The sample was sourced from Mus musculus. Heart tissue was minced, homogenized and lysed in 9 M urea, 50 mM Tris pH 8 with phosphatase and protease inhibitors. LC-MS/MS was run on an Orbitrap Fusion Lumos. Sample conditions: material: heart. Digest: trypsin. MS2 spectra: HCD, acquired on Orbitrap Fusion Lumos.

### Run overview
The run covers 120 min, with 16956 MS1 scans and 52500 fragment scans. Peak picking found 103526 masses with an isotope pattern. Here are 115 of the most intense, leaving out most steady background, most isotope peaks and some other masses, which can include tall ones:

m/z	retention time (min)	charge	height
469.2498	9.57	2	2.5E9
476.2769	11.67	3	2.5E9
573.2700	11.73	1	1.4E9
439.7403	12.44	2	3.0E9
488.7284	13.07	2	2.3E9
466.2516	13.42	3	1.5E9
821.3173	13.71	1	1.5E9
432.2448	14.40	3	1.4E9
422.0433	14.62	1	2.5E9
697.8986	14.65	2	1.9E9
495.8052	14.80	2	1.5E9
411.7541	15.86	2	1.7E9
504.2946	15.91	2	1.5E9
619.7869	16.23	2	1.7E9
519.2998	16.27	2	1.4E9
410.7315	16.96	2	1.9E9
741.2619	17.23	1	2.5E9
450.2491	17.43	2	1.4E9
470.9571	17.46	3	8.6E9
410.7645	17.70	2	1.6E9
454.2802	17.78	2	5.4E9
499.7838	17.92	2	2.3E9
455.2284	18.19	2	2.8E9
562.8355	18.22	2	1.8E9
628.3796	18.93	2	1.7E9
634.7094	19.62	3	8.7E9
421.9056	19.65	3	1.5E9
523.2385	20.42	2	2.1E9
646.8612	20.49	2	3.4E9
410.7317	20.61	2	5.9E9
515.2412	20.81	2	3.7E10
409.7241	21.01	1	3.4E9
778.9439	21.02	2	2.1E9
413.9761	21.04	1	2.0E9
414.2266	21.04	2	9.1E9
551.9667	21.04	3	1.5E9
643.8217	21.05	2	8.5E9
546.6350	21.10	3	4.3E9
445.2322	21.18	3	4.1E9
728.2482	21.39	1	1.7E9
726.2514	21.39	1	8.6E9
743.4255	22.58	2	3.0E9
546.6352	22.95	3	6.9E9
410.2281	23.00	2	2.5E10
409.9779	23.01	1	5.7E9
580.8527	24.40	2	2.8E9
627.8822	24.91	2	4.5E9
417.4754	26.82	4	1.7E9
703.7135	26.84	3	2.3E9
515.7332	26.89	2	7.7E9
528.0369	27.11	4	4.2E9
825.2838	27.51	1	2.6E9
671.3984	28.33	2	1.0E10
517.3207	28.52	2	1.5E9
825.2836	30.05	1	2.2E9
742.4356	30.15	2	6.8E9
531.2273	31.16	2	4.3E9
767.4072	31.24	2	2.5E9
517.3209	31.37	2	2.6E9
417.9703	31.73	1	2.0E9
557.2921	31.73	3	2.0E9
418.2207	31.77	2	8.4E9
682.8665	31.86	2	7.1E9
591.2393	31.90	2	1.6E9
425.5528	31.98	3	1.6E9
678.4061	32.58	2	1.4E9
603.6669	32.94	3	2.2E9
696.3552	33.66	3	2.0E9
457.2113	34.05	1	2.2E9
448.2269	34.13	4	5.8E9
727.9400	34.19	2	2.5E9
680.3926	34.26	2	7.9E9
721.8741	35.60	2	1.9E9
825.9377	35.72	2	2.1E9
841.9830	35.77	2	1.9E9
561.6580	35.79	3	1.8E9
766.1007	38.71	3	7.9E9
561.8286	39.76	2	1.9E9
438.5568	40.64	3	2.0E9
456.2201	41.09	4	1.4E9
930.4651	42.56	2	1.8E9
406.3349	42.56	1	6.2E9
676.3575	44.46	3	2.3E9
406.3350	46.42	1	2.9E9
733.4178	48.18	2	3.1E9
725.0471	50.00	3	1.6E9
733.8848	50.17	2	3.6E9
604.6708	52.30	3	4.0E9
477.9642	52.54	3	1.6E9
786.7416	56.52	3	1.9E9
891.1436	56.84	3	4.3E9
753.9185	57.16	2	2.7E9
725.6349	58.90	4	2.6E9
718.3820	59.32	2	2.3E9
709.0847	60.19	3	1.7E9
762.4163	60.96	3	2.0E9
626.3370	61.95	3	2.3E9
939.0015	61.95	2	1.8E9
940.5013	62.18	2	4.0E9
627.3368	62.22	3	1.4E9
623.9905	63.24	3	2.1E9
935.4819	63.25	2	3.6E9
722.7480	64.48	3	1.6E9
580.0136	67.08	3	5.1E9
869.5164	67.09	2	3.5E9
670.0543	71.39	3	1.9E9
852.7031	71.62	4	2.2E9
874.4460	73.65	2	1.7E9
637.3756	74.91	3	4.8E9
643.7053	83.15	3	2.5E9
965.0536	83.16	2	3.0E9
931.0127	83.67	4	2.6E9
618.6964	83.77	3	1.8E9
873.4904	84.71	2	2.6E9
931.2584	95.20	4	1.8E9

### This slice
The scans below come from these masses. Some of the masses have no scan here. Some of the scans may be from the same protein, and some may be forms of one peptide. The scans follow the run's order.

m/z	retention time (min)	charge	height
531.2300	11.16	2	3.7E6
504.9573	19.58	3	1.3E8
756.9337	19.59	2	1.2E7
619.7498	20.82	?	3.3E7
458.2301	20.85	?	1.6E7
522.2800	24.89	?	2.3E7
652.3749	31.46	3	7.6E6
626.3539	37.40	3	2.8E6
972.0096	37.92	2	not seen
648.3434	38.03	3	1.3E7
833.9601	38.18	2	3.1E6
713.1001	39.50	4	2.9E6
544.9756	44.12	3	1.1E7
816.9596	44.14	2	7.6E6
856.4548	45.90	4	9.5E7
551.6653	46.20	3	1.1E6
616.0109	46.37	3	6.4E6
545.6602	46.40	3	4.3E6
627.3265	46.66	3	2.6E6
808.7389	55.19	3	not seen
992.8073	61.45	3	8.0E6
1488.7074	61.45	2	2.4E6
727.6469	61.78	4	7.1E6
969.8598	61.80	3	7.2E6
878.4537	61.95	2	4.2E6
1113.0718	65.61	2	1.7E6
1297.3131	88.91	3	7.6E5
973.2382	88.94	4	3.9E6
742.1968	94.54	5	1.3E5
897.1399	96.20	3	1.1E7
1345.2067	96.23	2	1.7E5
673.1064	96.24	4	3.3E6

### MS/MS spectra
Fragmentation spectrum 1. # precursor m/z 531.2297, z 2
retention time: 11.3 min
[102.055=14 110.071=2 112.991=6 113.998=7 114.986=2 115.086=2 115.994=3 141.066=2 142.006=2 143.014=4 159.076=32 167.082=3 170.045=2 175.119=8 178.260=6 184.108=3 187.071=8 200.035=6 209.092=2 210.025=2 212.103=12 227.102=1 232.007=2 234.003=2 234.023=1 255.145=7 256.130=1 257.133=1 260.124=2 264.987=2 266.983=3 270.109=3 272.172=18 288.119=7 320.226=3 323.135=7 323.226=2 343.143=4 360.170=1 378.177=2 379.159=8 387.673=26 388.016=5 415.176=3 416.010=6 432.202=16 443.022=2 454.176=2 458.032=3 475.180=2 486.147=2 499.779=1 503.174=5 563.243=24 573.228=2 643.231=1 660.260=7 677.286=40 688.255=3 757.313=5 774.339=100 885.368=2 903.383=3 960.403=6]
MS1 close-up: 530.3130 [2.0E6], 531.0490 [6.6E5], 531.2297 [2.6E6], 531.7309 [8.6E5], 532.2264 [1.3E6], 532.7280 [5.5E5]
Candidates, best first: not identified

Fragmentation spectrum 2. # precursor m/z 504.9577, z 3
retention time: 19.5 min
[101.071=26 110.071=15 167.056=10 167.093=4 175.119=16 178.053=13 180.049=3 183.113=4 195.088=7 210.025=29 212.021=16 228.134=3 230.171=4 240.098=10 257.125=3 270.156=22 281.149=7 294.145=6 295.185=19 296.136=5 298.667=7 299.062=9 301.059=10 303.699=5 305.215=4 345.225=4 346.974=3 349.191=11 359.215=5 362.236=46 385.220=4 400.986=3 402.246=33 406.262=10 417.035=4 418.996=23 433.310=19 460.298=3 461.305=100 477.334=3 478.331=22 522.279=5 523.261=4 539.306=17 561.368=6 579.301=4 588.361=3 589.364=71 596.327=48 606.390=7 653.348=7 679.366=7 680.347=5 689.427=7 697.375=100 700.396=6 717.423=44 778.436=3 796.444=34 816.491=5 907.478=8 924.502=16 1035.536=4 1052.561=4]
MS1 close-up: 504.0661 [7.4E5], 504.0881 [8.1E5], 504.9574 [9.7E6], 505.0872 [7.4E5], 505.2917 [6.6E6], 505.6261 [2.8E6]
Candidates, best first:
1) [TMTpro]-GVQQVTGHGGLR 99%
From: NADH dehydrogenase [ubiquinone] 1 alpha subcomplex subunit 12 (Ndufa12, Q7TMF3)
Ions assigned: 101.071 [immonium Q]; 110.071 [immonium H]; 167.093 [GH-CO internal]; 175.119 [y1]; 195.088 [GH internal]; 228.134 [VQ internal]; 257.125 [QQ internal]; 270.156 [y5 2+]; 296.136 [TGH internal]; 298.667 [y6 2+]; 305.215 [cleaved tag]; 345.225 [y3]; 349.191 [y7 2+]; 362.236 [b1]; 385.220 [y4-NH3]; 402.246 [y4]; 433.310 [a2]; 461.305 [b2]; 522.279 [y5-NH3]; 539.306 [y5]; 561.368 [a3]; 579.301 [y6-NH3]; 589.364 [b3]; 596.327 [y6]; 679.366 [y7-H2O]; 680.347 [y7-NH3]; 689.427 [a4]; 697.375 [y7]; 700.396 [b4-NH3]; 717.423 [b4]; 778.436 [y8-H2O]; 796.444 [y8]; 816.491 [b5]; 907.478 [y9-NH3]; 924.502 [y9]; 1035.536 [y10-NH3]; 1052.561 [y10]

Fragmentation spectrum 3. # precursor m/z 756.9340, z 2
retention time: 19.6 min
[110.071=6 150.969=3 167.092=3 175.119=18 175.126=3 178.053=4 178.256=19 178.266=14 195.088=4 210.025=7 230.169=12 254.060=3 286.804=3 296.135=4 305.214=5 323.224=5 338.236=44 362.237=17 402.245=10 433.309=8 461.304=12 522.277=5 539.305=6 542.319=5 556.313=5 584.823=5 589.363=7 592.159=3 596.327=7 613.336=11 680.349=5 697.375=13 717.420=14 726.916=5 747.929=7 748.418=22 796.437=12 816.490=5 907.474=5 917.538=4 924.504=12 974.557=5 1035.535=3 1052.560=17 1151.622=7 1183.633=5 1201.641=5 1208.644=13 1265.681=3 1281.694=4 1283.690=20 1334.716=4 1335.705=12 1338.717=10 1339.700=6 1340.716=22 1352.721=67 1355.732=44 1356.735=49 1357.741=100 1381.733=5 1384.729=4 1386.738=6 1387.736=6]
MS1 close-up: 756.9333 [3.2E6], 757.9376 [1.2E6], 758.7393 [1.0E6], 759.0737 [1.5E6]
The same neutral mass as scan 2, at another charge and at about the same time. Recurring here: that scan's y1, y4, y5, y6, y7, y8, y9 and y10.
Candidates, best first:
1) [TMTpro]-GVQQVTGHGGLR 99%
From: NADH dehydrogenase [ubiquinone] 1 alpha subcomplex subunit 12 (Ndufa12, Q7TMF3)
Ions assigned: 110.071 [immonium H]; 175.119 [y1]; 296.135 [TGH internal]; 305.214 [cleaved tag]; 362.237 [b1]; 402.245 [y4]; 433.309 [a2]; 461.304 [b2]; 522.277 [y5-NH3]; 539.305 [y5]; 556.313 [b8 2+]; 584.823 [b9 2+]; 589.363 [b3]; 596.327 [y6]; 613.336 [b10 2+]; 680.349 [y7-NH3]; 697.375 [y7]; 717.420 [b4]; 747.929 [precursor-H2O 2+]; 748.418 [precursor-NH3 2+]; 796.437 [y8]; 816.490 [b5]; 907.474 [y9-NH3]; 917.538 [b6]; 924.504 [y9]; 974.557 [b7]; 1035.535 [y10-NH3]; 1052.560 [y10]; 1151.622 [y11]; 1208.644 [b10-NH3]

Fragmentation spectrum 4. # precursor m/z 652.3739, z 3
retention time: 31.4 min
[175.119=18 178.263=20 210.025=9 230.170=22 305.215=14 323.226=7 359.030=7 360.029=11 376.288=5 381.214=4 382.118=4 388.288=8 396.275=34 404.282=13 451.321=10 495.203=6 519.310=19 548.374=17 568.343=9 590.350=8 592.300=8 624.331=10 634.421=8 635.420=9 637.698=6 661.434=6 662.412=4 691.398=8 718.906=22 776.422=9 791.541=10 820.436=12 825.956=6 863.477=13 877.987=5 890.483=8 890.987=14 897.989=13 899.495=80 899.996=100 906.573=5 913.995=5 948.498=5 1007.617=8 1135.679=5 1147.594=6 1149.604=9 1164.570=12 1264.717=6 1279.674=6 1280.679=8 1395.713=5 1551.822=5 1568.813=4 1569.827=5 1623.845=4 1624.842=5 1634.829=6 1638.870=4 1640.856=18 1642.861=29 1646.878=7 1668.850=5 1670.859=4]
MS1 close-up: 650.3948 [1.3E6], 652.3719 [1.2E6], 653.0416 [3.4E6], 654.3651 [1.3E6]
Candidates, best first:
1) [TMTpro]-VDATEQTDLAK[TMTpro]R 99%
From: Protein disulfide-isomerase A4 (Pdia4, P08003)
Ions assigned: 175.119 [y1]; 305.215 [cleaved tag]; 376.288 [a1]; 396.275 [y4 2+]; 404.282 [b1]; 519.310 [b2]; 568.343 [y7 2+]; 590.350 [b3]; 661.434 [y3-NH3]; 691.398 [b4]; 718.906 [y10 2+]; 776.422 [y11 2+]; 791.541 [y4]; 820.436 [b5]; 906.573 [y5]; 948.498 [b6]; 1007.617 [y6]; 1135.679 [y7]; 1164.570 [b8]; 1264.717 [y8]; 1551.822 [y11]

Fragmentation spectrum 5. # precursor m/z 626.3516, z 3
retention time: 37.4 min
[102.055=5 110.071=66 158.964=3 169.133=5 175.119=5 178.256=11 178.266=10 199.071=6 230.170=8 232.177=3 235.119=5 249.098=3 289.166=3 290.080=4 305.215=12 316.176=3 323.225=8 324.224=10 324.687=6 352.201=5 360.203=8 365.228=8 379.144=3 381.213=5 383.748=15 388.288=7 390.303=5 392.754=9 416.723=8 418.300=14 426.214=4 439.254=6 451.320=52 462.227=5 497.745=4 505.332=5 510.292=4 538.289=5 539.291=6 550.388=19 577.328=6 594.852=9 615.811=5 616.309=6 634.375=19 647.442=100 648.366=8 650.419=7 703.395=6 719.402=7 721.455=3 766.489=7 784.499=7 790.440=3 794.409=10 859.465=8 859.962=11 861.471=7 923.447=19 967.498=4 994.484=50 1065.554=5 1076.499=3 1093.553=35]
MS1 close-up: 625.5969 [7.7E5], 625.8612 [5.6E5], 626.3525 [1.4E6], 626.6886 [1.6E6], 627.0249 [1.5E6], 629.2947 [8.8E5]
Candidates, best first:
1) [TMTpro]-ISEC[Carbamidomethyl]EAVHPVK[TMTpro] 99%
From: Malonyl-CoA decarboxylase, mitochondrial (Mlycd, Q99J39)
Ions assigned: 102.055 [immonium E]; 110.071 [immonium H]; 235.119 [HP internal]; 290.080 [EC[Carbamidomethyl] internal]; 305.215 [cleaved tag]; 324.224 [y3 2+]; 390.303 [a1]; 392.754 [y4 2+]; 418.300 [b1]; 451.320 [y1]; 505.332 [b2]; 550.388 [y2]; 615.811 [b8 2+]; 616.309 [b8 2+ M+1]; 634.375 [b3]; 647.442 [y3]; 766.489 [y4-H2O]; 784.499 [y4]; 794.409 [b4]; 923.447 [b5]; 994.484 [b6]; 1065.554 [a7]; 1093.553 [b7]

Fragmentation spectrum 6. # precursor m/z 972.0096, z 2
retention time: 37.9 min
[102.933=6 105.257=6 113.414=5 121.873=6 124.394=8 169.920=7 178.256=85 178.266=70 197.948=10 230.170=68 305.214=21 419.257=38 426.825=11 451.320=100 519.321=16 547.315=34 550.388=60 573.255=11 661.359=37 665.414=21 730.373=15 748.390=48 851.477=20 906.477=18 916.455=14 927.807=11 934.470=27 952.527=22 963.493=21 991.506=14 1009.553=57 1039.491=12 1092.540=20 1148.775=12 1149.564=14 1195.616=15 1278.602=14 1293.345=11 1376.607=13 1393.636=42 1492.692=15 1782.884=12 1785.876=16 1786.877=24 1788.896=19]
Candidates, best first:
1) [TMTpro]-NQNSWGTGEDVK[TMTpro] 99%
From: Lamin-B1 (Lmnb1, P14733)
Ions assigned: 305.214 [cleaved tag]; 419.257 [b1]; 451.320 [y1]; 519.321 [a2]; 547.315 [b2]; 550.388 [y2]; 661.359 [b3]; 665.414 [y3]; 730.373 [b4-H2O]; 748.390 [b4]; 851.477 [y5]; 906.477 [a5]; 916.455 [b5-H2O]; 934.470 [b5]; 952.527 [y6]; 963.493 [precursor-NH3 2+]; 1009.553 [y7]; 1092.540 [b7]; 1149.564 [b8]; 1278.602 [b9]; 1376.607 [b10-NH3]; 1393.636 [b10]; 1492.692 [b11]

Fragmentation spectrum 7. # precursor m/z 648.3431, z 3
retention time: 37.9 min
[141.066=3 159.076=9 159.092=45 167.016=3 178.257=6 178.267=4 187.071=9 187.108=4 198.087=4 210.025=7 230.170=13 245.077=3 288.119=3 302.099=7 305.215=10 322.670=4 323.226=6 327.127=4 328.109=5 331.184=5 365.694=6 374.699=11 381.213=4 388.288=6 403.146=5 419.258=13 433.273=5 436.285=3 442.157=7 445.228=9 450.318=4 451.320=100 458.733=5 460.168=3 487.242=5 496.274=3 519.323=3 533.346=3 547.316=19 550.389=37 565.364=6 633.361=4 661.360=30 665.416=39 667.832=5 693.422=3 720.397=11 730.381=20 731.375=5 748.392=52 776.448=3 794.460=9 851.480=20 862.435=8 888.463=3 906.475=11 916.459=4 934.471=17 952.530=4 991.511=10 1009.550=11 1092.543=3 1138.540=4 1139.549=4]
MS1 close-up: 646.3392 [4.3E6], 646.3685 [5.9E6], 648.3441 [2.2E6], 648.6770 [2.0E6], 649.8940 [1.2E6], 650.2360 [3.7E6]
The same neutral mass as scan 6, at another charge and at about the same time. The peaks in common include scan 6's b5, b7, y1, y2, y3, y5, y6 and y7.
Candidates, best first:
1) [TMTpro]-NQNSWGTGEDVK[TMTpro] 99%
From: Lamin-B1 (Lmnb1, P14733)
Ions assigned: 141.066 [GT-H2O internal]; 159.076 [GT internal]; 159.092 [immonium W]; 187.071 [GE internal]; 245.077 [ED internal]; 288.119 [TGE internal]; 302.099 [GED internal]; 305.215 [cleaved tag]; 403.146 [TGED internal]; 419.258 [b1]; 451.320 [y1]; 496.274 [y7-H2O 2+]; 519.323 [a2]; 547.316 [b2]; 550.389 [y2]; 633.361 [a3]; 661.360 [b3]; 665.416 [y3]; 720.397 [a4]; 730.381 [b4-H2O]; 748.392 [b4]; 776.448 [y4-H2O]; 794.460 [y4]; 851.480 [y5]; 906.475 [a5]; 916.459 [b5-H2O]; 934.471 [b5]; 952.530 [y6]; 1009.550 [y7]; 1092.543 [b7]

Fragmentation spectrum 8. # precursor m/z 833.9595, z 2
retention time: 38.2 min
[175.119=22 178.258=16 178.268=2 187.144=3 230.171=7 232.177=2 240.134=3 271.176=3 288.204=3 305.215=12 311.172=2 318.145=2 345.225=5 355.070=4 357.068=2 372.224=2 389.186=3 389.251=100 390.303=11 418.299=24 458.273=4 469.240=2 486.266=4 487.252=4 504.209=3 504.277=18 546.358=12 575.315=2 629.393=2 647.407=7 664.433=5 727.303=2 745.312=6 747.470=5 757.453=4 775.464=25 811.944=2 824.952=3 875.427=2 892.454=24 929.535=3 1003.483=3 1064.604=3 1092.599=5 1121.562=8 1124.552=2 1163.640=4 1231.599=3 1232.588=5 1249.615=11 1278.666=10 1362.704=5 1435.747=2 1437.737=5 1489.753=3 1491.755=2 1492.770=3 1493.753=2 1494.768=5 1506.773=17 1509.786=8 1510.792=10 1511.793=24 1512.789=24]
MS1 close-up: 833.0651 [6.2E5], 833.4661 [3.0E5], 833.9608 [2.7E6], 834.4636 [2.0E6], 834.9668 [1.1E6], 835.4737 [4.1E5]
Candidates, best first:
1) [TMTpro]-IQTQPGYAN[Deamidated]TLR 99%
From: Solute carrier family 25 member 3 (Slc25a3, Q8VEM8)
Ions assigned: 175.119 [y1]; 271.176 [y2-NH3]; 288.204 [y2]; 305.215 [cleaved tag]; 318.145 [PGY internal]; 372.224 [y3-NH3]; 389.251 [y3]; 390.303 [a1]; 418.299 [b1]; 486.266 [y4-H2O]; 487.252 [y4-NH3]; 504.209 [PGYAN[Deamidated] internal]; 504.277 [y4]; 546.358 [b2]; 575.315 [y5]; 629.393 [b3-H2O]; 647.407 [b3]; 747.470 [a4]; 757.453 [b4-H2O]; 775.464 [b4]; 824.952 [precursor-H2O 2+]; 875.427 [y8-NH3]; 892.454 [y8]; 929.535 [b6]; 1003.483 [y9-NH3]; 1064.604 [a7]; 1092.599 [b7]; 1121.562 [y10]; 1163.640 [b8]; 1231.599 [y11-H2O]; 1232.588 [y11-NH3]; 1249.615 [y11]; 1278.666 [b9]

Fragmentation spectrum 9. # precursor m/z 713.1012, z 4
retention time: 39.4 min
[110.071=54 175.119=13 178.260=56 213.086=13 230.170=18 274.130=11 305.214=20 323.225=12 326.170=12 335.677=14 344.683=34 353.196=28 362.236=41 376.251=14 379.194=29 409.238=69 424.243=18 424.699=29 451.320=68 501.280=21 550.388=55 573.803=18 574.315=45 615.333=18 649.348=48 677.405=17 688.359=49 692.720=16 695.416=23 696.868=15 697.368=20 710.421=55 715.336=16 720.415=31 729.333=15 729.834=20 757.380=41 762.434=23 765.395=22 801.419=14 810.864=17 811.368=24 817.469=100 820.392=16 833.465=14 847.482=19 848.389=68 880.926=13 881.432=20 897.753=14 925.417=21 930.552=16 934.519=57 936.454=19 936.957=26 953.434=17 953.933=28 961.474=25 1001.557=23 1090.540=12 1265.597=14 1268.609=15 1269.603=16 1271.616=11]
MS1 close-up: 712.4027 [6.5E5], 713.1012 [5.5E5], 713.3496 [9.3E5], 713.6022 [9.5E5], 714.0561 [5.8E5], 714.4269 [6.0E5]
Candidates, best first:
1) [TMTpro]-GPDNC[Carbamidomethyl]IQC[Carbamidomethyl]AHYIDGPHC[Carbamidomethyl]VK[TMTpro] 99%
From: Epidermal growth factor receptor (Egfr, Q01279)
Ions assigned: 110.071 [immonium H]; 305.214 [cleaved tag]; 362.236 [b1]; 424.243 [y4 2+]; 451.320 [y1]; 501.280 [y6 2+]; 550.388 [y2]; 574.315 [b3]; 615.333 [y8 2+]; 688.359 [b4]; 696.868 [y9 2+]; 697.368 [y9 2+ M+1]; 710.421 [y3]; 729.333 [b10 2+]; 729.834 [b10 2+ M+1]; 765.395 [y10 2+]; 810.864 [b11 2+]; 811.368 [b11 2+ M+1]; 820.392 [a5]; 847.482 [y4]; 848.389 [b5]; 880.926 [y12 2+]; 881.432 [y12 2+ M+1]; 936.454 [y13-NH3 2+]; 936.957 [y13-NH3 2+ M+1]; 953.434 [b14 2+]; 953.933 [b14 2+ M+1]; 961.474 [b6]; 1001.557 [y6]

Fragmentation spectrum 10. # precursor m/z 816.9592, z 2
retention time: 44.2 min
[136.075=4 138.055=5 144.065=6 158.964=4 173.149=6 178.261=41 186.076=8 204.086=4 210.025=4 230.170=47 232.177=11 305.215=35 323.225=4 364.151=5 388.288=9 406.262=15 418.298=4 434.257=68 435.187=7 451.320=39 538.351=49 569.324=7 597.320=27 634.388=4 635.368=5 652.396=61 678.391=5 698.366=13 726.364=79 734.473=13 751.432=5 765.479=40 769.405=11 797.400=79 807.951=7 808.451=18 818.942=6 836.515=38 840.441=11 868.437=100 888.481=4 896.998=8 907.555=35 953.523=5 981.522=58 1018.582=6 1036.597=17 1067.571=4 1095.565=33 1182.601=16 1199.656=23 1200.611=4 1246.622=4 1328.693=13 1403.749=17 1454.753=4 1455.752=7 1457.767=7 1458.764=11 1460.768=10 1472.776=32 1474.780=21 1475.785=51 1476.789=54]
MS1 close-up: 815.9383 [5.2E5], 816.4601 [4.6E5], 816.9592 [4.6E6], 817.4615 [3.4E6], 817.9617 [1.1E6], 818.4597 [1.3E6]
Candidates, best first:
1) [TMTpro]-EYEAALNSK[TMTpro] 99%
From: Lamin-B1 (Lmnb1, P14733)
Ions assigned: 136.075 [immonium Y]; 305.215 [cleaved tag]; 364.151 [YEA internal]; 406.262 [a1]; 434.257 [b1]; 435.187 [YEAA internal]; 451.320 [y1]; 538.351 [y2]; 569.324 [a2]; 597.320 [b2]; 634.388 [y3-H2O]; 635.368 [y3-NH3]; 652.396 [y3]; 698.366 [a3]; 726.364 [b3]; 765.479 [y4]; 769.405 [a4]; 797.400 [b4]; 807.951 [precursor-H2O 2+]; 808.451 [precursor-NH3 2+]; 836.515 [y5]; 840.441 [a5]; 868.437 [b5]; 907.555 [y6]; 953.523 [a6]; 981.522 [b6]; 1018.582 [y7-H2O]; 1036.597 [y7]; 1067.571 [a7]; 1095.565 [b7]; 1182.601 [b8]; 1199.656 [y8]

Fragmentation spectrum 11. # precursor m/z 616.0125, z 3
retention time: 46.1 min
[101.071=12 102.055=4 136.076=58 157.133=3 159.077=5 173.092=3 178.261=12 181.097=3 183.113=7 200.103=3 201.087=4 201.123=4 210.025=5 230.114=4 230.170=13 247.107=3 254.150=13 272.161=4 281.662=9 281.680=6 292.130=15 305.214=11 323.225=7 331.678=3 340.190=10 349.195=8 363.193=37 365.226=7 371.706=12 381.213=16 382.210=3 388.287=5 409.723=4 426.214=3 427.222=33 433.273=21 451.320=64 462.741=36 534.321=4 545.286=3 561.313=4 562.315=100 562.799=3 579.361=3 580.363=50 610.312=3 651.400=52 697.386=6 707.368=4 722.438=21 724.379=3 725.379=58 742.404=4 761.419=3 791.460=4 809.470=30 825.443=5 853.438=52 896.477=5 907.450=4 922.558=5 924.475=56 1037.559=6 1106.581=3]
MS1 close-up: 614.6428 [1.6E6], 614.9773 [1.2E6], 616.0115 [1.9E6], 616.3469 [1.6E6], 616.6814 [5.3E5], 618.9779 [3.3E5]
Candidates, best first:
1) [TMTpro]-QEYQALSAAEK[TMTpro] 99%
From: Small ribosomal subunit protein mS27 (Mrps27, Q8BK72)
Ions assigned: 101.071 [immonium Q]; 102.055 [immonium E]; 136.076 [immonium Y]; 159.077 [SA internal]; 173.092 [AE-CO internal]; 183.113 [LS-H2O internal]; 200.103 [QA internal]; 201.087 [AE internal]; 201.123 [LS internal]; 230.114 [SAA internal]; 254.150 [ALS-H2O internal]; 272.161 [ALS internal]; 281.680 [y2-H2O 2+]; 292.130 [YQ internal]; 305.214 [cleaved tag]; 433.273 [b1]; 451.320 [y1]; 534.321 [a2]; 545.286 [b2-NH3]; 562.315 [b2]; 580.363 [y2]; 651.400 [y3]; 697.386 [a3]; 722.438 [y4]; 725.379 [b3]; 791.460 [y5-H2O]; 809.470 [y5]; 825.443 [a4]; 853.438 [b4]; 896.477 [a5]; 907.450 [b5-NH3]; 922.558 [y6]; 924.475 [b5]; 1037.559 [b6]; 1106.581 [b7-H2O]

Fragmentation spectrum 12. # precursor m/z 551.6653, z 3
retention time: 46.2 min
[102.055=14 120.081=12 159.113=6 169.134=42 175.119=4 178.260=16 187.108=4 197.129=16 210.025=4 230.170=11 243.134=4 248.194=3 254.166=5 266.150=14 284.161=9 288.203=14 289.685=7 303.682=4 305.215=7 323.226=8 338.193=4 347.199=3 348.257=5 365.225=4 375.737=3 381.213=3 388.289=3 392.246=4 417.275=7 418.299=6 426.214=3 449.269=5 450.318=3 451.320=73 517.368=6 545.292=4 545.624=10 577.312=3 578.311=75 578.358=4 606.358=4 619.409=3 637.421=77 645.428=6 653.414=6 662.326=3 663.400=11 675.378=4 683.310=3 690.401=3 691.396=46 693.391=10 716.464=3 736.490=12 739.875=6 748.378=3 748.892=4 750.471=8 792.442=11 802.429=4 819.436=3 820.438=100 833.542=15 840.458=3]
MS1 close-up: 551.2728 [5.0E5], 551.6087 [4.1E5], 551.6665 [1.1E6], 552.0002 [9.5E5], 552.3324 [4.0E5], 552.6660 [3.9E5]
Candidates, best first:
1) [TMTpro]-SGEIEPVSVK[TMTpro] 99%
From: 10 kDa heat shock protein, mitochondrial (Hspe1, Q64433)
Ions assigned: 102.055 [immonium E]; 159.113 [VS-CO internal]; 169.134 [PV-CO internal]; 187.108 [VS internal]; 197.129 [PV internal]; 243.134 [EI internal]; 266.150 [PVS-H2O internal]; 284.161 [PVS internal]; 305.215 [cleaved tag]; 392.246 [b1]; 417.275 [y5 2+]; 449.269 [b2]; 451.320 [y1]; 578.311 [b3]; 619.409 [y3-H2O]; 637.421 [y3]; 663.400 [a4]; 691.396 [b4]; 736.490 [y4]; 792.442 [a5]; 802.429 [b5-H2O]; 820.438 [b5]; 833.542 [y5]

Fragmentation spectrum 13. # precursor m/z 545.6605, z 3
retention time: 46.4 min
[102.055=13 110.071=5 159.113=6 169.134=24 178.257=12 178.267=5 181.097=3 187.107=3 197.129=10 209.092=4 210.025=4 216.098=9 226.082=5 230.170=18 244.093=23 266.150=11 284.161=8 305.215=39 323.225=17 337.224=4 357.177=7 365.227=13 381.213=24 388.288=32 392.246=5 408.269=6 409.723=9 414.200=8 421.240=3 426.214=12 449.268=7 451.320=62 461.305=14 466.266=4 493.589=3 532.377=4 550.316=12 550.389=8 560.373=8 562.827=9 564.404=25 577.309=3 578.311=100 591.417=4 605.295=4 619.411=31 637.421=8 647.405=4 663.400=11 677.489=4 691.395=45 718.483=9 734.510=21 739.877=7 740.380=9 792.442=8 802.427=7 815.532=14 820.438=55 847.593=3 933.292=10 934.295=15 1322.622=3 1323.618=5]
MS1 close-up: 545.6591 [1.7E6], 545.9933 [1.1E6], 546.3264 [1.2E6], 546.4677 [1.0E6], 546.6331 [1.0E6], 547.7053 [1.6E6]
Relative to scan 12, the neutral mass is about 18.01 Da lighter. Recurring here: that scan's b1, b2, b3, b4, b5 and y1. Shifted by that mass, divided by the ion's charge: that scan's y3 to 619.411, y4 to 718.483, y5 to 815.532, y5 2+ to 408.269.
Candidates, best first:
1) [TMTpro]-SGEIEPVS[Dehydrated]VK[TMTpro] 85%
From: 10 kDa heat shock protein, mitochondrial (Hspe1, Q64433)
Ions assigned: 102.055 [immonium E]; 169.134 [PV-CO internal]; 197.129 [PV internal]; 266.150 [PVS[Dehydrated] internal]; 305.215 [cleaved tag]; 392.246 [b1]; 408.269 [y5 2+]; 449.268 [b2]; 451.320 [y1]; 532.377 [y2-H2O]; 550.316 [a3]; 550.389 [y2]; 578.311 [b3]; 619.411 [y3]; 663.400 [a4]; 691.395 [b4]; 718.483 [y4]; 792.442 [a5]; 802.427 [b5-H2O]; 815.532 [y5]; 820.438 [b5]

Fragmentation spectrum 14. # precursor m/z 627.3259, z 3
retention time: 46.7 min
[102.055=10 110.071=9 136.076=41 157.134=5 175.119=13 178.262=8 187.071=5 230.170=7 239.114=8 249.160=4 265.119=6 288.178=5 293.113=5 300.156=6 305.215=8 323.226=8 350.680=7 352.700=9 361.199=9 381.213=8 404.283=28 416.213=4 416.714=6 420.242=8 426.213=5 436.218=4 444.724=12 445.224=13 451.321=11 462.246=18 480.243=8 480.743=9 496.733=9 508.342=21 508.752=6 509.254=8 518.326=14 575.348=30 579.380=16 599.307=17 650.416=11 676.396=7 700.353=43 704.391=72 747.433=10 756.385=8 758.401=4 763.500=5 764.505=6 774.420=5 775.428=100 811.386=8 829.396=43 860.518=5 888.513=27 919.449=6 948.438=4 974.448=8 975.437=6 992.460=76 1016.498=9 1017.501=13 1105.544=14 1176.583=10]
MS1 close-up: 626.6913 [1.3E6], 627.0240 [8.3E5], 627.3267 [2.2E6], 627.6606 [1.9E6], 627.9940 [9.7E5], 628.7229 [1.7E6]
Candidates, best first:
1) [TMTpro]-VNGEAIYETHTWR 99%
From: Plasma alpha-L-fucosidase (Fuca2, Q99KR8)
Ions assigned: 102.055 [immonium E]; 110.071 [immonium H]; 136.076 [immonium Y]; 175.119 [y1]; 187.071 [GE internal]; 239.114 [TH internal]; 265.119 [YE-CO internal]; 293.113 [YE internal]; 300.156 [y4 2+]; 305.215 [cleaved tag]; 350.680 [y5 2+]; 361.199 [y2]; 404.283 [b1]; 445.224 [y3-NH3]; 462.246 [y3]; 496.733 [y7 2+]; 518.326 [b2]; 575.348 [b3]; 599.307 [y4]; 676.396 [a4]; 700.353 [y5]; 704.391 [b4]; 747.433 [a5]; 758.401 [b5-NH3]; 775.428 [b5]; 811.386 [y6-H2O]; 829.396 [y6]; 860.518 [a6]; 888.513 [b6]; 974.448 [y7-H2O]; 975.437 [y7-NH3]; 992.460 [y7]; 1105.544 [y8]; 1176.583 [y9]

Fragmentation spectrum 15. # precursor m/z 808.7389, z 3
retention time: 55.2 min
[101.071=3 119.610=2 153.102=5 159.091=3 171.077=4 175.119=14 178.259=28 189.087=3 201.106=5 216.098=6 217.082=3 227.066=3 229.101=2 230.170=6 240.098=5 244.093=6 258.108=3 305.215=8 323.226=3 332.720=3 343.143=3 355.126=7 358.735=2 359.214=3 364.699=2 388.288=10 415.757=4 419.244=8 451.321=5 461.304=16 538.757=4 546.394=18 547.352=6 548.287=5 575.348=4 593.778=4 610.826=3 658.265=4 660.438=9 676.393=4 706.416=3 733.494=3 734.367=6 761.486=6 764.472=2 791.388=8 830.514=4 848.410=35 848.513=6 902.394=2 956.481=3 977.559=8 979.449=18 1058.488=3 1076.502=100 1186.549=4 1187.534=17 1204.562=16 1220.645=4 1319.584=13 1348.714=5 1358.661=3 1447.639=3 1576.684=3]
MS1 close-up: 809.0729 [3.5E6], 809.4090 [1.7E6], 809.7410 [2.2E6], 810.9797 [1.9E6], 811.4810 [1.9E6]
Candidates, best first:
1) LK[TMTpro]NTSEQDQPMGGWEMIR 99%
From: Lamin-B1 (Lmnb1, P14733)
Ions assigned: 101.071 [immonium Q]; 159.091 [immonium W]; 171.077 [TS-H2O internal]; 175.119 [y1]; 189.087 [TS internal]; 201.106 [PM-CO internal]; 216.098 [NT internal]; 217.082 [SE internal]; 229.101 [PM internal]; 240.098 [EQ-H2O internal]; 244.093 [QD internal]; 258.108 [EQ internal]; 305.215 [cleaved tag]; 343.143 [PMGG internal]; 415.757 [b5-H2O 2+]; 419.244 [y3]; 538.757 [y9 2+]; 546.394 [b2]; 547.352 [K[TMTpro]N internal]; 548.287 [y4]; 593.778 [y10-H2O 2+]; 610.826 [b8 2+]; 658.265 [PMGGWE internal]; 660.438 [b3]; 733.494 [a4]; 734.367 [y5]; 761.486 [b4]; 791.388 [y6]; 830.514 [b5-H2O]; 848.410 [y7]; 848.513 [b5]; 977.559 [b6]; 979.449 [y8]; 1058.488 [y9-H2O]; 1076.502 [y9]; 1186.549 [y10-H2O]; 1187.534 [y10-NH3]; 1204.562 [y10]; 1220.645 [b8]; 1319.584 [y11]; 1348.714 [b9]; 1447.639 [y12]; 1576.684 [y13]

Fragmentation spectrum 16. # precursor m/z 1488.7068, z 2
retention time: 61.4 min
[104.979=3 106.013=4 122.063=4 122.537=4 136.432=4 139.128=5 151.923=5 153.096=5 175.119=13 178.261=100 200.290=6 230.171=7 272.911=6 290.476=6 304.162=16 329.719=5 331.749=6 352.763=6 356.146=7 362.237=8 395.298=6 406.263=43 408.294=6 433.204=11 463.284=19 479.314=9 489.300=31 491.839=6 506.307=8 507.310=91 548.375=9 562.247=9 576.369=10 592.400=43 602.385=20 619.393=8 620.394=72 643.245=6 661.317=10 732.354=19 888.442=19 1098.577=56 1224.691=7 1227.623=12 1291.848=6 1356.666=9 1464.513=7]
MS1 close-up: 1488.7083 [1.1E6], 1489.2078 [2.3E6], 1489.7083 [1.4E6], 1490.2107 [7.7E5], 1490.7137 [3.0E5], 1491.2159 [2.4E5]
Candidates, best first:
1) [TMTpro]-TTIPEEEEEEEEEPIGVAVEEER 99%
From: Lamin-B1 (Lmnb1, P14733)
Ions assigned: 175.119 [y1]; 304.162 [y2]; 356.146 [PEE internal]; 406.263 [b1]; 433.204 [y3]; 479.314 [a2]; 489.300 [b2-H2O]; 507.310 [b2]; 562.247 [y4]; 592.400 [a3]; 602.385 [b3-H2O]; 620.394 [b3]; 661.317 [y5]; 732.354 [y6]; 888.442 [y8]; 1098.577 [y10]; 1227.623 [y11]; 1356.666 [y12]

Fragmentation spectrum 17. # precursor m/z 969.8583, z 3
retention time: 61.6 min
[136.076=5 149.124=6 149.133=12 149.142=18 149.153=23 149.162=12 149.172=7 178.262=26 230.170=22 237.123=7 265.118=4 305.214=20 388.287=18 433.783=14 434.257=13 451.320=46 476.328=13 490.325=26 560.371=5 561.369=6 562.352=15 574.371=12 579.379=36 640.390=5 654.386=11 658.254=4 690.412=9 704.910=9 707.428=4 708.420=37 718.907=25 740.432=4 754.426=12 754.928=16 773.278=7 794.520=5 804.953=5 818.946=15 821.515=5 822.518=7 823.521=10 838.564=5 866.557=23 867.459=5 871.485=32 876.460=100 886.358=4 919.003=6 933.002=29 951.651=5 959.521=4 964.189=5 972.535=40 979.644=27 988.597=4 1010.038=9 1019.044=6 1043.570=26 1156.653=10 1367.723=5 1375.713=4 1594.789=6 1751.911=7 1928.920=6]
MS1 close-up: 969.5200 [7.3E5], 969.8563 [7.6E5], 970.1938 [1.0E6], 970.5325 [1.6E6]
Candidates, best first:
1) [TMTpro]-EK[TMTpro]LPAC[Carbamidomethyl]EAEDLATYEQK[TMTpro] 99%
From: Small ribosomal subunit protein mS27 (Mrps27, Q8BK72)
Ions assigned: 136.076 [immonium Y]; 237.123 [TY-CO internal]; 265.118 [TY internal]; 305.214 [cleaved tag]; 433.783 [b2 2+]; 434.257 [b1]; 451.320 [y1]; 490.325 [b3 2+]; 561.369 [y2-H2O]; 562.352 [y2-NH3]; 574.371 [b5 2+]; 579.379 [y2]; 654.386 [b6 2+]; 658.254 [PAC[Carbamidomethyl]EAE internal]; 690.412 [y3-H2O]; 708.420 [y3]; 718.907 [b7 2+]; 754.426 [b8 2+]; 754.928 [b8 2+ M+1]; 818.946 [b9 2+]; 838.564 [a2]; 866.557 [b2]; 867.459 [b10-H2O 2+]; 871.485 [y4]; 876.460 [b10 2+]; 933.002 [b11 2+]; 951.651 [a3]; 959.521 [b12-H2O 2+]; 964.189 [precursor-NH3 3+]; 972.535 [y5]; 979.644 [b3]; 1010.038 [b13-H2O 2+]; 1019.044 [b13 2+]; 1043.570 [y6]; 1156.653 [y7]; 1751.911 [b10]; 1928.920 [y14]

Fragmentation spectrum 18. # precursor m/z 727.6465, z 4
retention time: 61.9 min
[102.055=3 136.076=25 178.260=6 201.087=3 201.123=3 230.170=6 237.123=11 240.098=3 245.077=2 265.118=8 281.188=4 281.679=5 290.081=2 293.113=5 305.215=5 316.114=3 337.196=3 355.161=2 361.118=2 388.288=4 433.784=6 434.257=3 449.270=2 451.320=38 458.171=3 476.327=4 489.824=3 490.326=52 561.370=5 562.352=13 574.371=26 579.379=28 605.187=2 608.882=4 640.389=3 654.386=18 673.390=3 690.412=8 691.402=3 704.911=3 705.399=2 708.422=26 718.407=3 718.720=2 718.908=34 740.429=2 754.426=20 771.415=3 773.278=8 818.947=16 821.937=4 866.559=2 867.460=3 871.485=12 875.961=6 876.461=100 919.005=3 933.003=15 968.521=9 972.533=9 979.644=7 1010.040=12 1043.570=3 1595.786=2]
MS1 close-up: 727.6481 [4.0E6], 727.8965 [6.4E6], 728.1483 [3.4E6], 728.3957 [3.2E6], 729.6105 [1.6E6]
The same neutral mass as scan 17, at another charge and at about the same time. Shared peaks include scan 17's b10 2+, b11 2+, y1, y2, y3, y4, y5 and y6.
Candidates, best first:
1) [TMTpro]-EK[TMTpro]LPAC[Carbamidomethyl]EAEDLATYEQK[TMTpro] 99%
From: Small ribosomal subunit protein mS27 (Mrps27, Q8BK72)
Ions assigned: 102.055 [immonium E]; 136.076 [immonium Y]; 201.087 [EA internal]; 237.123 [TY-CO internal]; 245.077 [ED internal]; 265.118 [TY internal]; 281.679 [y2-NH3 2+]; 290.081 [C[Carbamidomethyl]E internal]; 293.113 [YE internal]; 305.215 [cleaved tag]; 316.114 [AED internal]; 361.118 [AC[Carbamidomethyl]E internal]; 433.784 [b2 2+]; 434.257 [b1]; 451.320 [y1]; 458.171 [PAC[Carbamidomethyl]E internal]; 490.326 [b3 2+]; 561.370 [y2-H2O]; 562.352 [y2-NH3]; 574.371 [b5 2+]; 579.379 [y2]; 654.386 [b6 2+]; 690.412 [y3-H2O]; 691.402 [y3-NH3]; 708.422 [y3]; 718.908 [b7 2+]; 754.426 [b8 2+]; 818.947 [b9 2+]; 866.559 [b2]; 867.460 [b10-H2O 2+]; 871.485 [y4]; 876.461 [b10 2+]; 933.003 [b11 2+]; 968.521 [b12 2+]; 972.533 [y5]; 979.644 [b3]; 1010.040 [b13-H2O 2+]; 1043.570 [y6]

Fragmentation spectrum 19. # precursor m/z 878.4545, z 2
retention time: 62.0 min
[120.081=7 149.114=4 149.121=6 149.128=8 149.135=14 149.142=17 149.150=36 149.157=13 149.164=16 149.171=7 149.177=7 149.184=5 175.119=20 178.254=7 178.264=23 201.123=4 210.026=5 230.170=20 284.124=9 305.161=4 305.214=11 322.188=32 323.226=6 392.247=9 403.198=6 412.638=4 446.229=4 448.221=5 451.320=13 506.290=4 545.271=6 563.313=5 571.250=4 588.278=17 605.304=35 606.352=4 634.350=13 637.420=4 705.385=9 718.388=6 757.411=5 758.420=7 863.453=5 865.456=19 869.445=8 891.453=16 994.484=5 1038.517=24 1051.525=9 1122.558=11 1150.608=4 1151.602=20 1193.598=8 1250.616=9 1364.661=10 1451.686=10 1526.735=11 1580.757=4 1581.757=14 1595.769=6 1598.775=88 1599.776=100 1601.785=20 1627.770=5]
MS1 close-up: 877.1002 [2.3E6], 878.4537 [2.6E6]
Candidates, best first:
1) [TMTpro]-SNGAAGEFLPGEFR 99%
From: Ankyrin repeat domain-containing protein 1 (Ankrd1, Q9CR42)
Ions assigned: 120.081 [immonium F]; 175.119 [y1]; 284.124 [PGE internal]; 305.161 [y2-NH3]; 305.214 [cleaved tag]; 322.188 [y2]; 392.247 [b1]; 506.290 [b2]; 563.313 [b3]; 588.278 [y5-NH3]; 605.304 [y5]; 606.352 [a4]; 634.350 [b4]; 705.385 [b5]; 718.388 [y6]; 863.453 [a7]; 865.456 [y7]; 869.445 [precursor-H2O 2+]; 891.453 [b7]; 1038.517 [b8]; 1051.525 [y9]; 1122.558 [y10]; 1151.602 [b9]; 1193.598 [y11]; 1250.616 [y12]; 1364.661 [y13]

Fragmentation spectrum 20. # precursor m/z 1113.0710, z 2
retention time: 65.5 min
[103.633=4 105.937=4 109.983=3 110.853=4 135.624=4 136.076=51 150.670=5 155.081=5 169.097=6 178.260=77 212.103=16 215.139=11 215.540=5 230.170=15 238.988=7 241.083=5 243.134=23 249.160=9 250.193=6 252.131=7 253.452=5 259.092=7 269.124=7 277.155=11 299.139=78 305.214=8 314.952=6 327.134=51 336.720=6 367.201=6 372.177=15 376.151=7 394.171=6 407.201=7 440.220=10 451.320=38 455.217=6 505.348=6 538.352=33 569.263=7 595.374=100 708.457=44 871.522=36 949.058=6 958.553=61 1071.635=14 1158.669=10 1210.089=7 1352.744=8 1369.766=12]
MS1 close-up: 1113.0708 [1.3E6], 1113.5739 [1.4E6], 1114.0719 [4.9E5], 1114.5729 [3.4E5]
Candidates, best first:
1) YYLEETGPNSISYLGSK[TMTpro] 99%
From: Malonyl-CoA decarboxylase, mitochondrial (Mlycd, Q99J39)
Ions assigned: 136.076 [immonium Y]; 155.081 [GP internal]; 212.103 [PN internal]; 215.139 [LE-CO internal]; 241.083 [EE-H2O internal]; 243.134 [LE internal]; 249.160 [YL-CO internal]; 259.092 [EE internal]; 269.124 [GPN internal]; 277.155 [YL internal]; 299.139 [a2]; 305.214 [cleaved tag]; 327.134 [b2]; 372.177 [LEE internal]; 440.220 [b3]; 451.320 [y1]; 538.352 [y2]; 569.263 [b4]; 595.374 [y3]; 708.457 [y4]; 871.522 [y5]; 958.553 [y6]; 1071.635 [y7]; 1158.669 [y8]; 1352.744 [y10-NH3]; 1369.766 [y10]

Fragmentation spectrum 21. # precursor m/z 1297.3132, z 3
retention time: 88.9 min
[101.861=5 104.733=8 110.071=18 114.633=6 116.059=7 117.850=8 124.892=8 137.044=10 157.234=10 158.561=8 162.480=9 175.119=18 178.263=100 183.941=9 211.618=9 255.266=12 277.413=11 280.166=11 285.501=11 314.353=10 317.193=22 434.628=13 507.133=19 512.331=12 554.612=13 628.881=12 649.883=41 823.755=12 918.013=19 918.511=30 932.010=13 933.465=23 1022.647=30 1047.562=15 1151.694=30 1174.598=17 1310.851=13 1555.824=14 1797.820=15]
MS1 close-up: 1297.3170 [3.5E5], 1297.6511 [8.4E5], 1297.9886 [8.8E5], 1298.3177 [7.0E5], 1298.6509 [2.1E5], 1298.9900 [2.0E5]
Candidates, best first:
1) [TMTpro]-AK[TMTpro]VDEFPLC[Carbamidomethyl]GHMVSDEYEQLSSEALEAAR 90%
From: Large ribosomal subunit protein uL16 (Rpl10, Q6ZWV3) (or a close relative)
Ions assigned: 110.071 [immonium H]; 175.119 [y1]; 280.166 [y5 2+]; 317.193 [y3]; 649.883 [b6 2+]; 932.010 [b11 2+]; 933.465 [y9]; 1022.647 [b4]; 1151.694 [b5]; 1174.598 [y11]; 1797.820 [y16]

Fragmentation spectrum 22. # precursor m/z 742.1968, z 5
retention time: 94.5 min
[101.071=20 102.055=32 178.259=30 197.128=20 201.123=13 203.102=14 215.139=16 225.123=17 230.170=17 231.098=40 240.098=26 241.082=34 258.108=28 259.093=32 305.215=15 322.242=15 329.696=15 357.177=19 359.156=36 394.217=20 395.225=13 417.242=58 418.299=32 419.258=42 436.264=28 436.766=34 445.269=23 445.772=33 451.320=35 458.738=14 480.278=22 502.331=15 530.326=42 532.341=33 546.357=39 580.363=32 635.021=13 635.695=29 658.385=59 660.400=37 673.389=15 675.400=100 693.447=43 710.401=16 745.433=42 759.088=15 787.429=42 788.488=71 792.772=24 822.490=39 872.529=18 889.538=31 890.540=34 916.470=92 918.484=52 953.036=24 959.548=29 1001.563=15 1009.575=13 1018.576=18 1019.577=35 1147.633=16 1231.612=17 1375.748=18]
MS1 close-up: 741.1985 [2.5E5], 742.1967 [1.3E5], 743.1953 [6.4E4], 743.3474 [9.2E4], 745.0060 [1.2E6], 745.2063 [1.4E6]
Candidates, best first: no confident match

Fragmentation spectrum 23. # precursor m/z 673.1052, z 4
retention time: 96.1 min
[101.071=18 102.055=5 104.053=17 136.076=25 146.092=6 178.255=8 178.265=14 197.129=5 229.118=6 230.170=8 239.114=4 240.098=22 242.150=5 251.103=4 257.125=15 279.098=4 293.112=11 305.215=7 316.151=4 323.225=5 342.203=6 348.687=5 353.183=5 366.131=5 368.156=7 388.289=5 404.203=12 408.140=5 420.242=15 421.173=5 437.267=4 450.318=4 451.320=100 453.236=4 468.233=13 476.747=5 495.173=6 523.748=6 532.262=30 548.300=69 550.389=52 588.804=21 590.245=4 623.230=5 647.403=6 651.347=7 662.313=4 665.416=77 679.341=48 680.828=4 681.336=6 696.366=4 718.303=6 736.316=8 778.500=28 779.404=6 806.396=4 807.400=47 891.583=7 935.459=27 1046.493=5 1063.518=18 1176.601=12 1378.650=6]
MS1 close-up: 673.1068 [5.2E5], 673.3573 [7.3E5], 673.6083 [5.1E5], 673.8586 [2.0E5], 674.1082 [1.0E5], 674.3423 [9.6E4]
Candidates, best first:
1) [TMTpro]-DQMQQQLSDYEQLLDVK[TMTpro] 99%
From: Lamin-B1 (Lmnb1, P14733)
Ions assigned: 101.071 [immonium Q]; 102.055 [immonium E]; 104.053 [immonium M]; 136.076 [immonium Y]; 229.118 [LD internal]; 242.150 [QL internal]; 251.103 [DY-CO internal]; 257.125 [QQ internal]; 279.098 [DY internal]; 293.112 [YE internal]; 305.215 [cleaved tag]; 316.151 [LSD internal]; 342.203 [LLD internal]; 366.131 [SDY internal]; 408.140 [DYE internal]; 420.242 [b1]; 421.173 [YEQ internal]; 451.320 [y1]; 495.173 [SDYE internal]; 548.300 [b2]; 550.389 [y2]; 647.403 [y3-H2O]; 651.347 [a3]; 662.313 [b3-NH3]; 665.416 [y3]; 679.341 [b3]; 778.500 [y4]; 779.404 [a4]; 807.400 [b4]; 891.583 [y5]; 935.459 [b5]; 1046.493 [b6-NH3]; 1063.518 [b6]; 1176.601 [b7]; 1378.650 [b9]

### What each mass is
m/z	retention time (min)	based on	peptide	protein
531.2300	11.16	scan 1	unassigned	-
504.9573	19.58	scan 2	[TMTpro]-GVQQVTGHGGLR	Ndufa12
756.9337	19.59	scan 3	[TMTpro]-GVQQVTGHGGLR	Ndufa12
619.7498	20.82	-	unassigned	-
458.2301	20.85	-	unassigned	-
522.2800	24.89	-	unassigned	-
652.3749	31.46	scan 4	[TMTpro]-VDATEQTDLAK[TMTpro]R	Pdia4
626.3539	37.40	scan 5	[TMTpro]-ISEC[Carbamidomethyl]EAVHPVK[TMTpro]	Mlycd
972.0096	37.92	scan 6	[TMTpro]-NQNSWGTGEDVK[TMTpro]	Lmnb1
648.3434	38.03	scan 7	[TMTpro]-NQNSWGTGEDVK[TMTpro]	Lmnb1
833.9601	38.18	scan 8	[TMTpro]-IQTQPGYAN[Deamidated]TLR	Slc25a3
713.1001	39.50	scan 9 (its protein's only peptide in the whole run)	[TMTpro]-GPDNC[Carbamidomethyl]IQC[Carbamidomethyl]AHYIDGPHC[Carbamidomethyl]VK[TMTpro]	Egfr (rests on one peptide)
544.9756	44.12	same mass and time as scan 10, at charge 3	[TMTpro]-EYEAALNSK[TMTpro]	Lmnb1
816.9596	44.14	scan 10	[TMTpro]-EYEAALNSK[TMTpro]	Lmnb1
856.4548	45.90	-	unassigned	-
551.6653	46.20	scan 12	[TMTpro]-SGEIEPVSVK[TMTpro]	Hspe1
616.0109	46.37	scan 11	[TMTpro]-QEYQALSAAEK[TMTpro]	Mrps27
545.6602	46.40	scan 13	[TMTpro]-SGEIEPVS[Dehydrated]VK[TMTpro]	Hspe1
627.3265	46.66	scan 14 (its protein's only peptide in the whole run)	[TMTpro]-VNGEAIYETHTWR	Fuca2 (rests on one peptide)
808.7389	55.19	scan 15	LK[TMTpro]NTSEQDQPMGGWEMIR	Lmnb1
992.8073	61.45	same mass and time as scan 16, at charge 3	[TMTpro]-TTIPEEEEEEEEEPIGVAVEEER	Lmnb1
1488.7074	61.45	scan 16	[TMTpro]-TTIPEEEEEEEEEPIGVAVEEER	Lmnb1
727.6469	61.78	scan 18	[TMTpro]-EK[TMTpro]LPAC[Carbamidomethyl]EAEDLATYEQK[TMTpro]	Mrps27
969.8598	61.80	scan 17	[TMTpro]-EK[TMTpro]LPAC[Carbamidomethyl]EAEDLATYEQK[TMTpro]	Mrps27
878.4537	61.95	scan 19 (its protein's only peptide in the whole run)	[TMTpro]-SNGAAGEFLPGEFR	Ankrd1 (rests on one peptide)
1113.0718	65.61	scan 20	YYLEETGPNSISYLGSK[TMTpro]	Mlycd
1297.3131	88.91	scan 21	[TMTpro]-AK[TMTpro]VDEFPLC[Carbamidomethyl]GHMVSDEYEQLSSEALEAAR	Rpl10 (or a close relative)
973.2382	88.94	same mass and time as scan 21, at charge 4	[TMTpro]-AK[TMTpro]VDEFPLC[Carbamidomethyl]GHMVSDEYEQLSSEALEAAR	Rpl10 (or a close relative)
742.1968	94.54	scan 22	unassigned	-
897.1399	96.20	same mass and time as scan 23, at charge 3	[TMTpro]-DQMQQQLSDYEQLLDVK[TMTpro]	Lmnb1
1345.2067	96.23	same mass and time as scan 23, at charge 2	[TMTpro]-DQMQQQLSDYEQLLDVK[TMTpro]	Lmnb1
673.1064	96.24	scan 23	[TMTpro]-DQMQQQLSDYEQLLDVK[TMTpro]	Lmnb1

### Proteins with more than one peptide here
- Scans 5 and 20: 2 peptides of Malonyl-CoA decarboxylase, mitochondrial (Mlycd, Q99J39). These scans cover residues 211-221 and 455-471 of its 492 residues.
- Scans 6, 7, 10, 15, 16 and 23: 5 peptides of Lamin-B1 (Lmnb1, P14733). These scans cover residues 138-146, 352-368, 457-474, 518-529 and 549-571 of its 588 residues.
- Scans 11, 17 and 18: 2 peptides of Small ribosomal subunit protein mS27 (Mrps27, Q8BK72). These scans cover residues 363-379 and 403-413 of its 415 residues.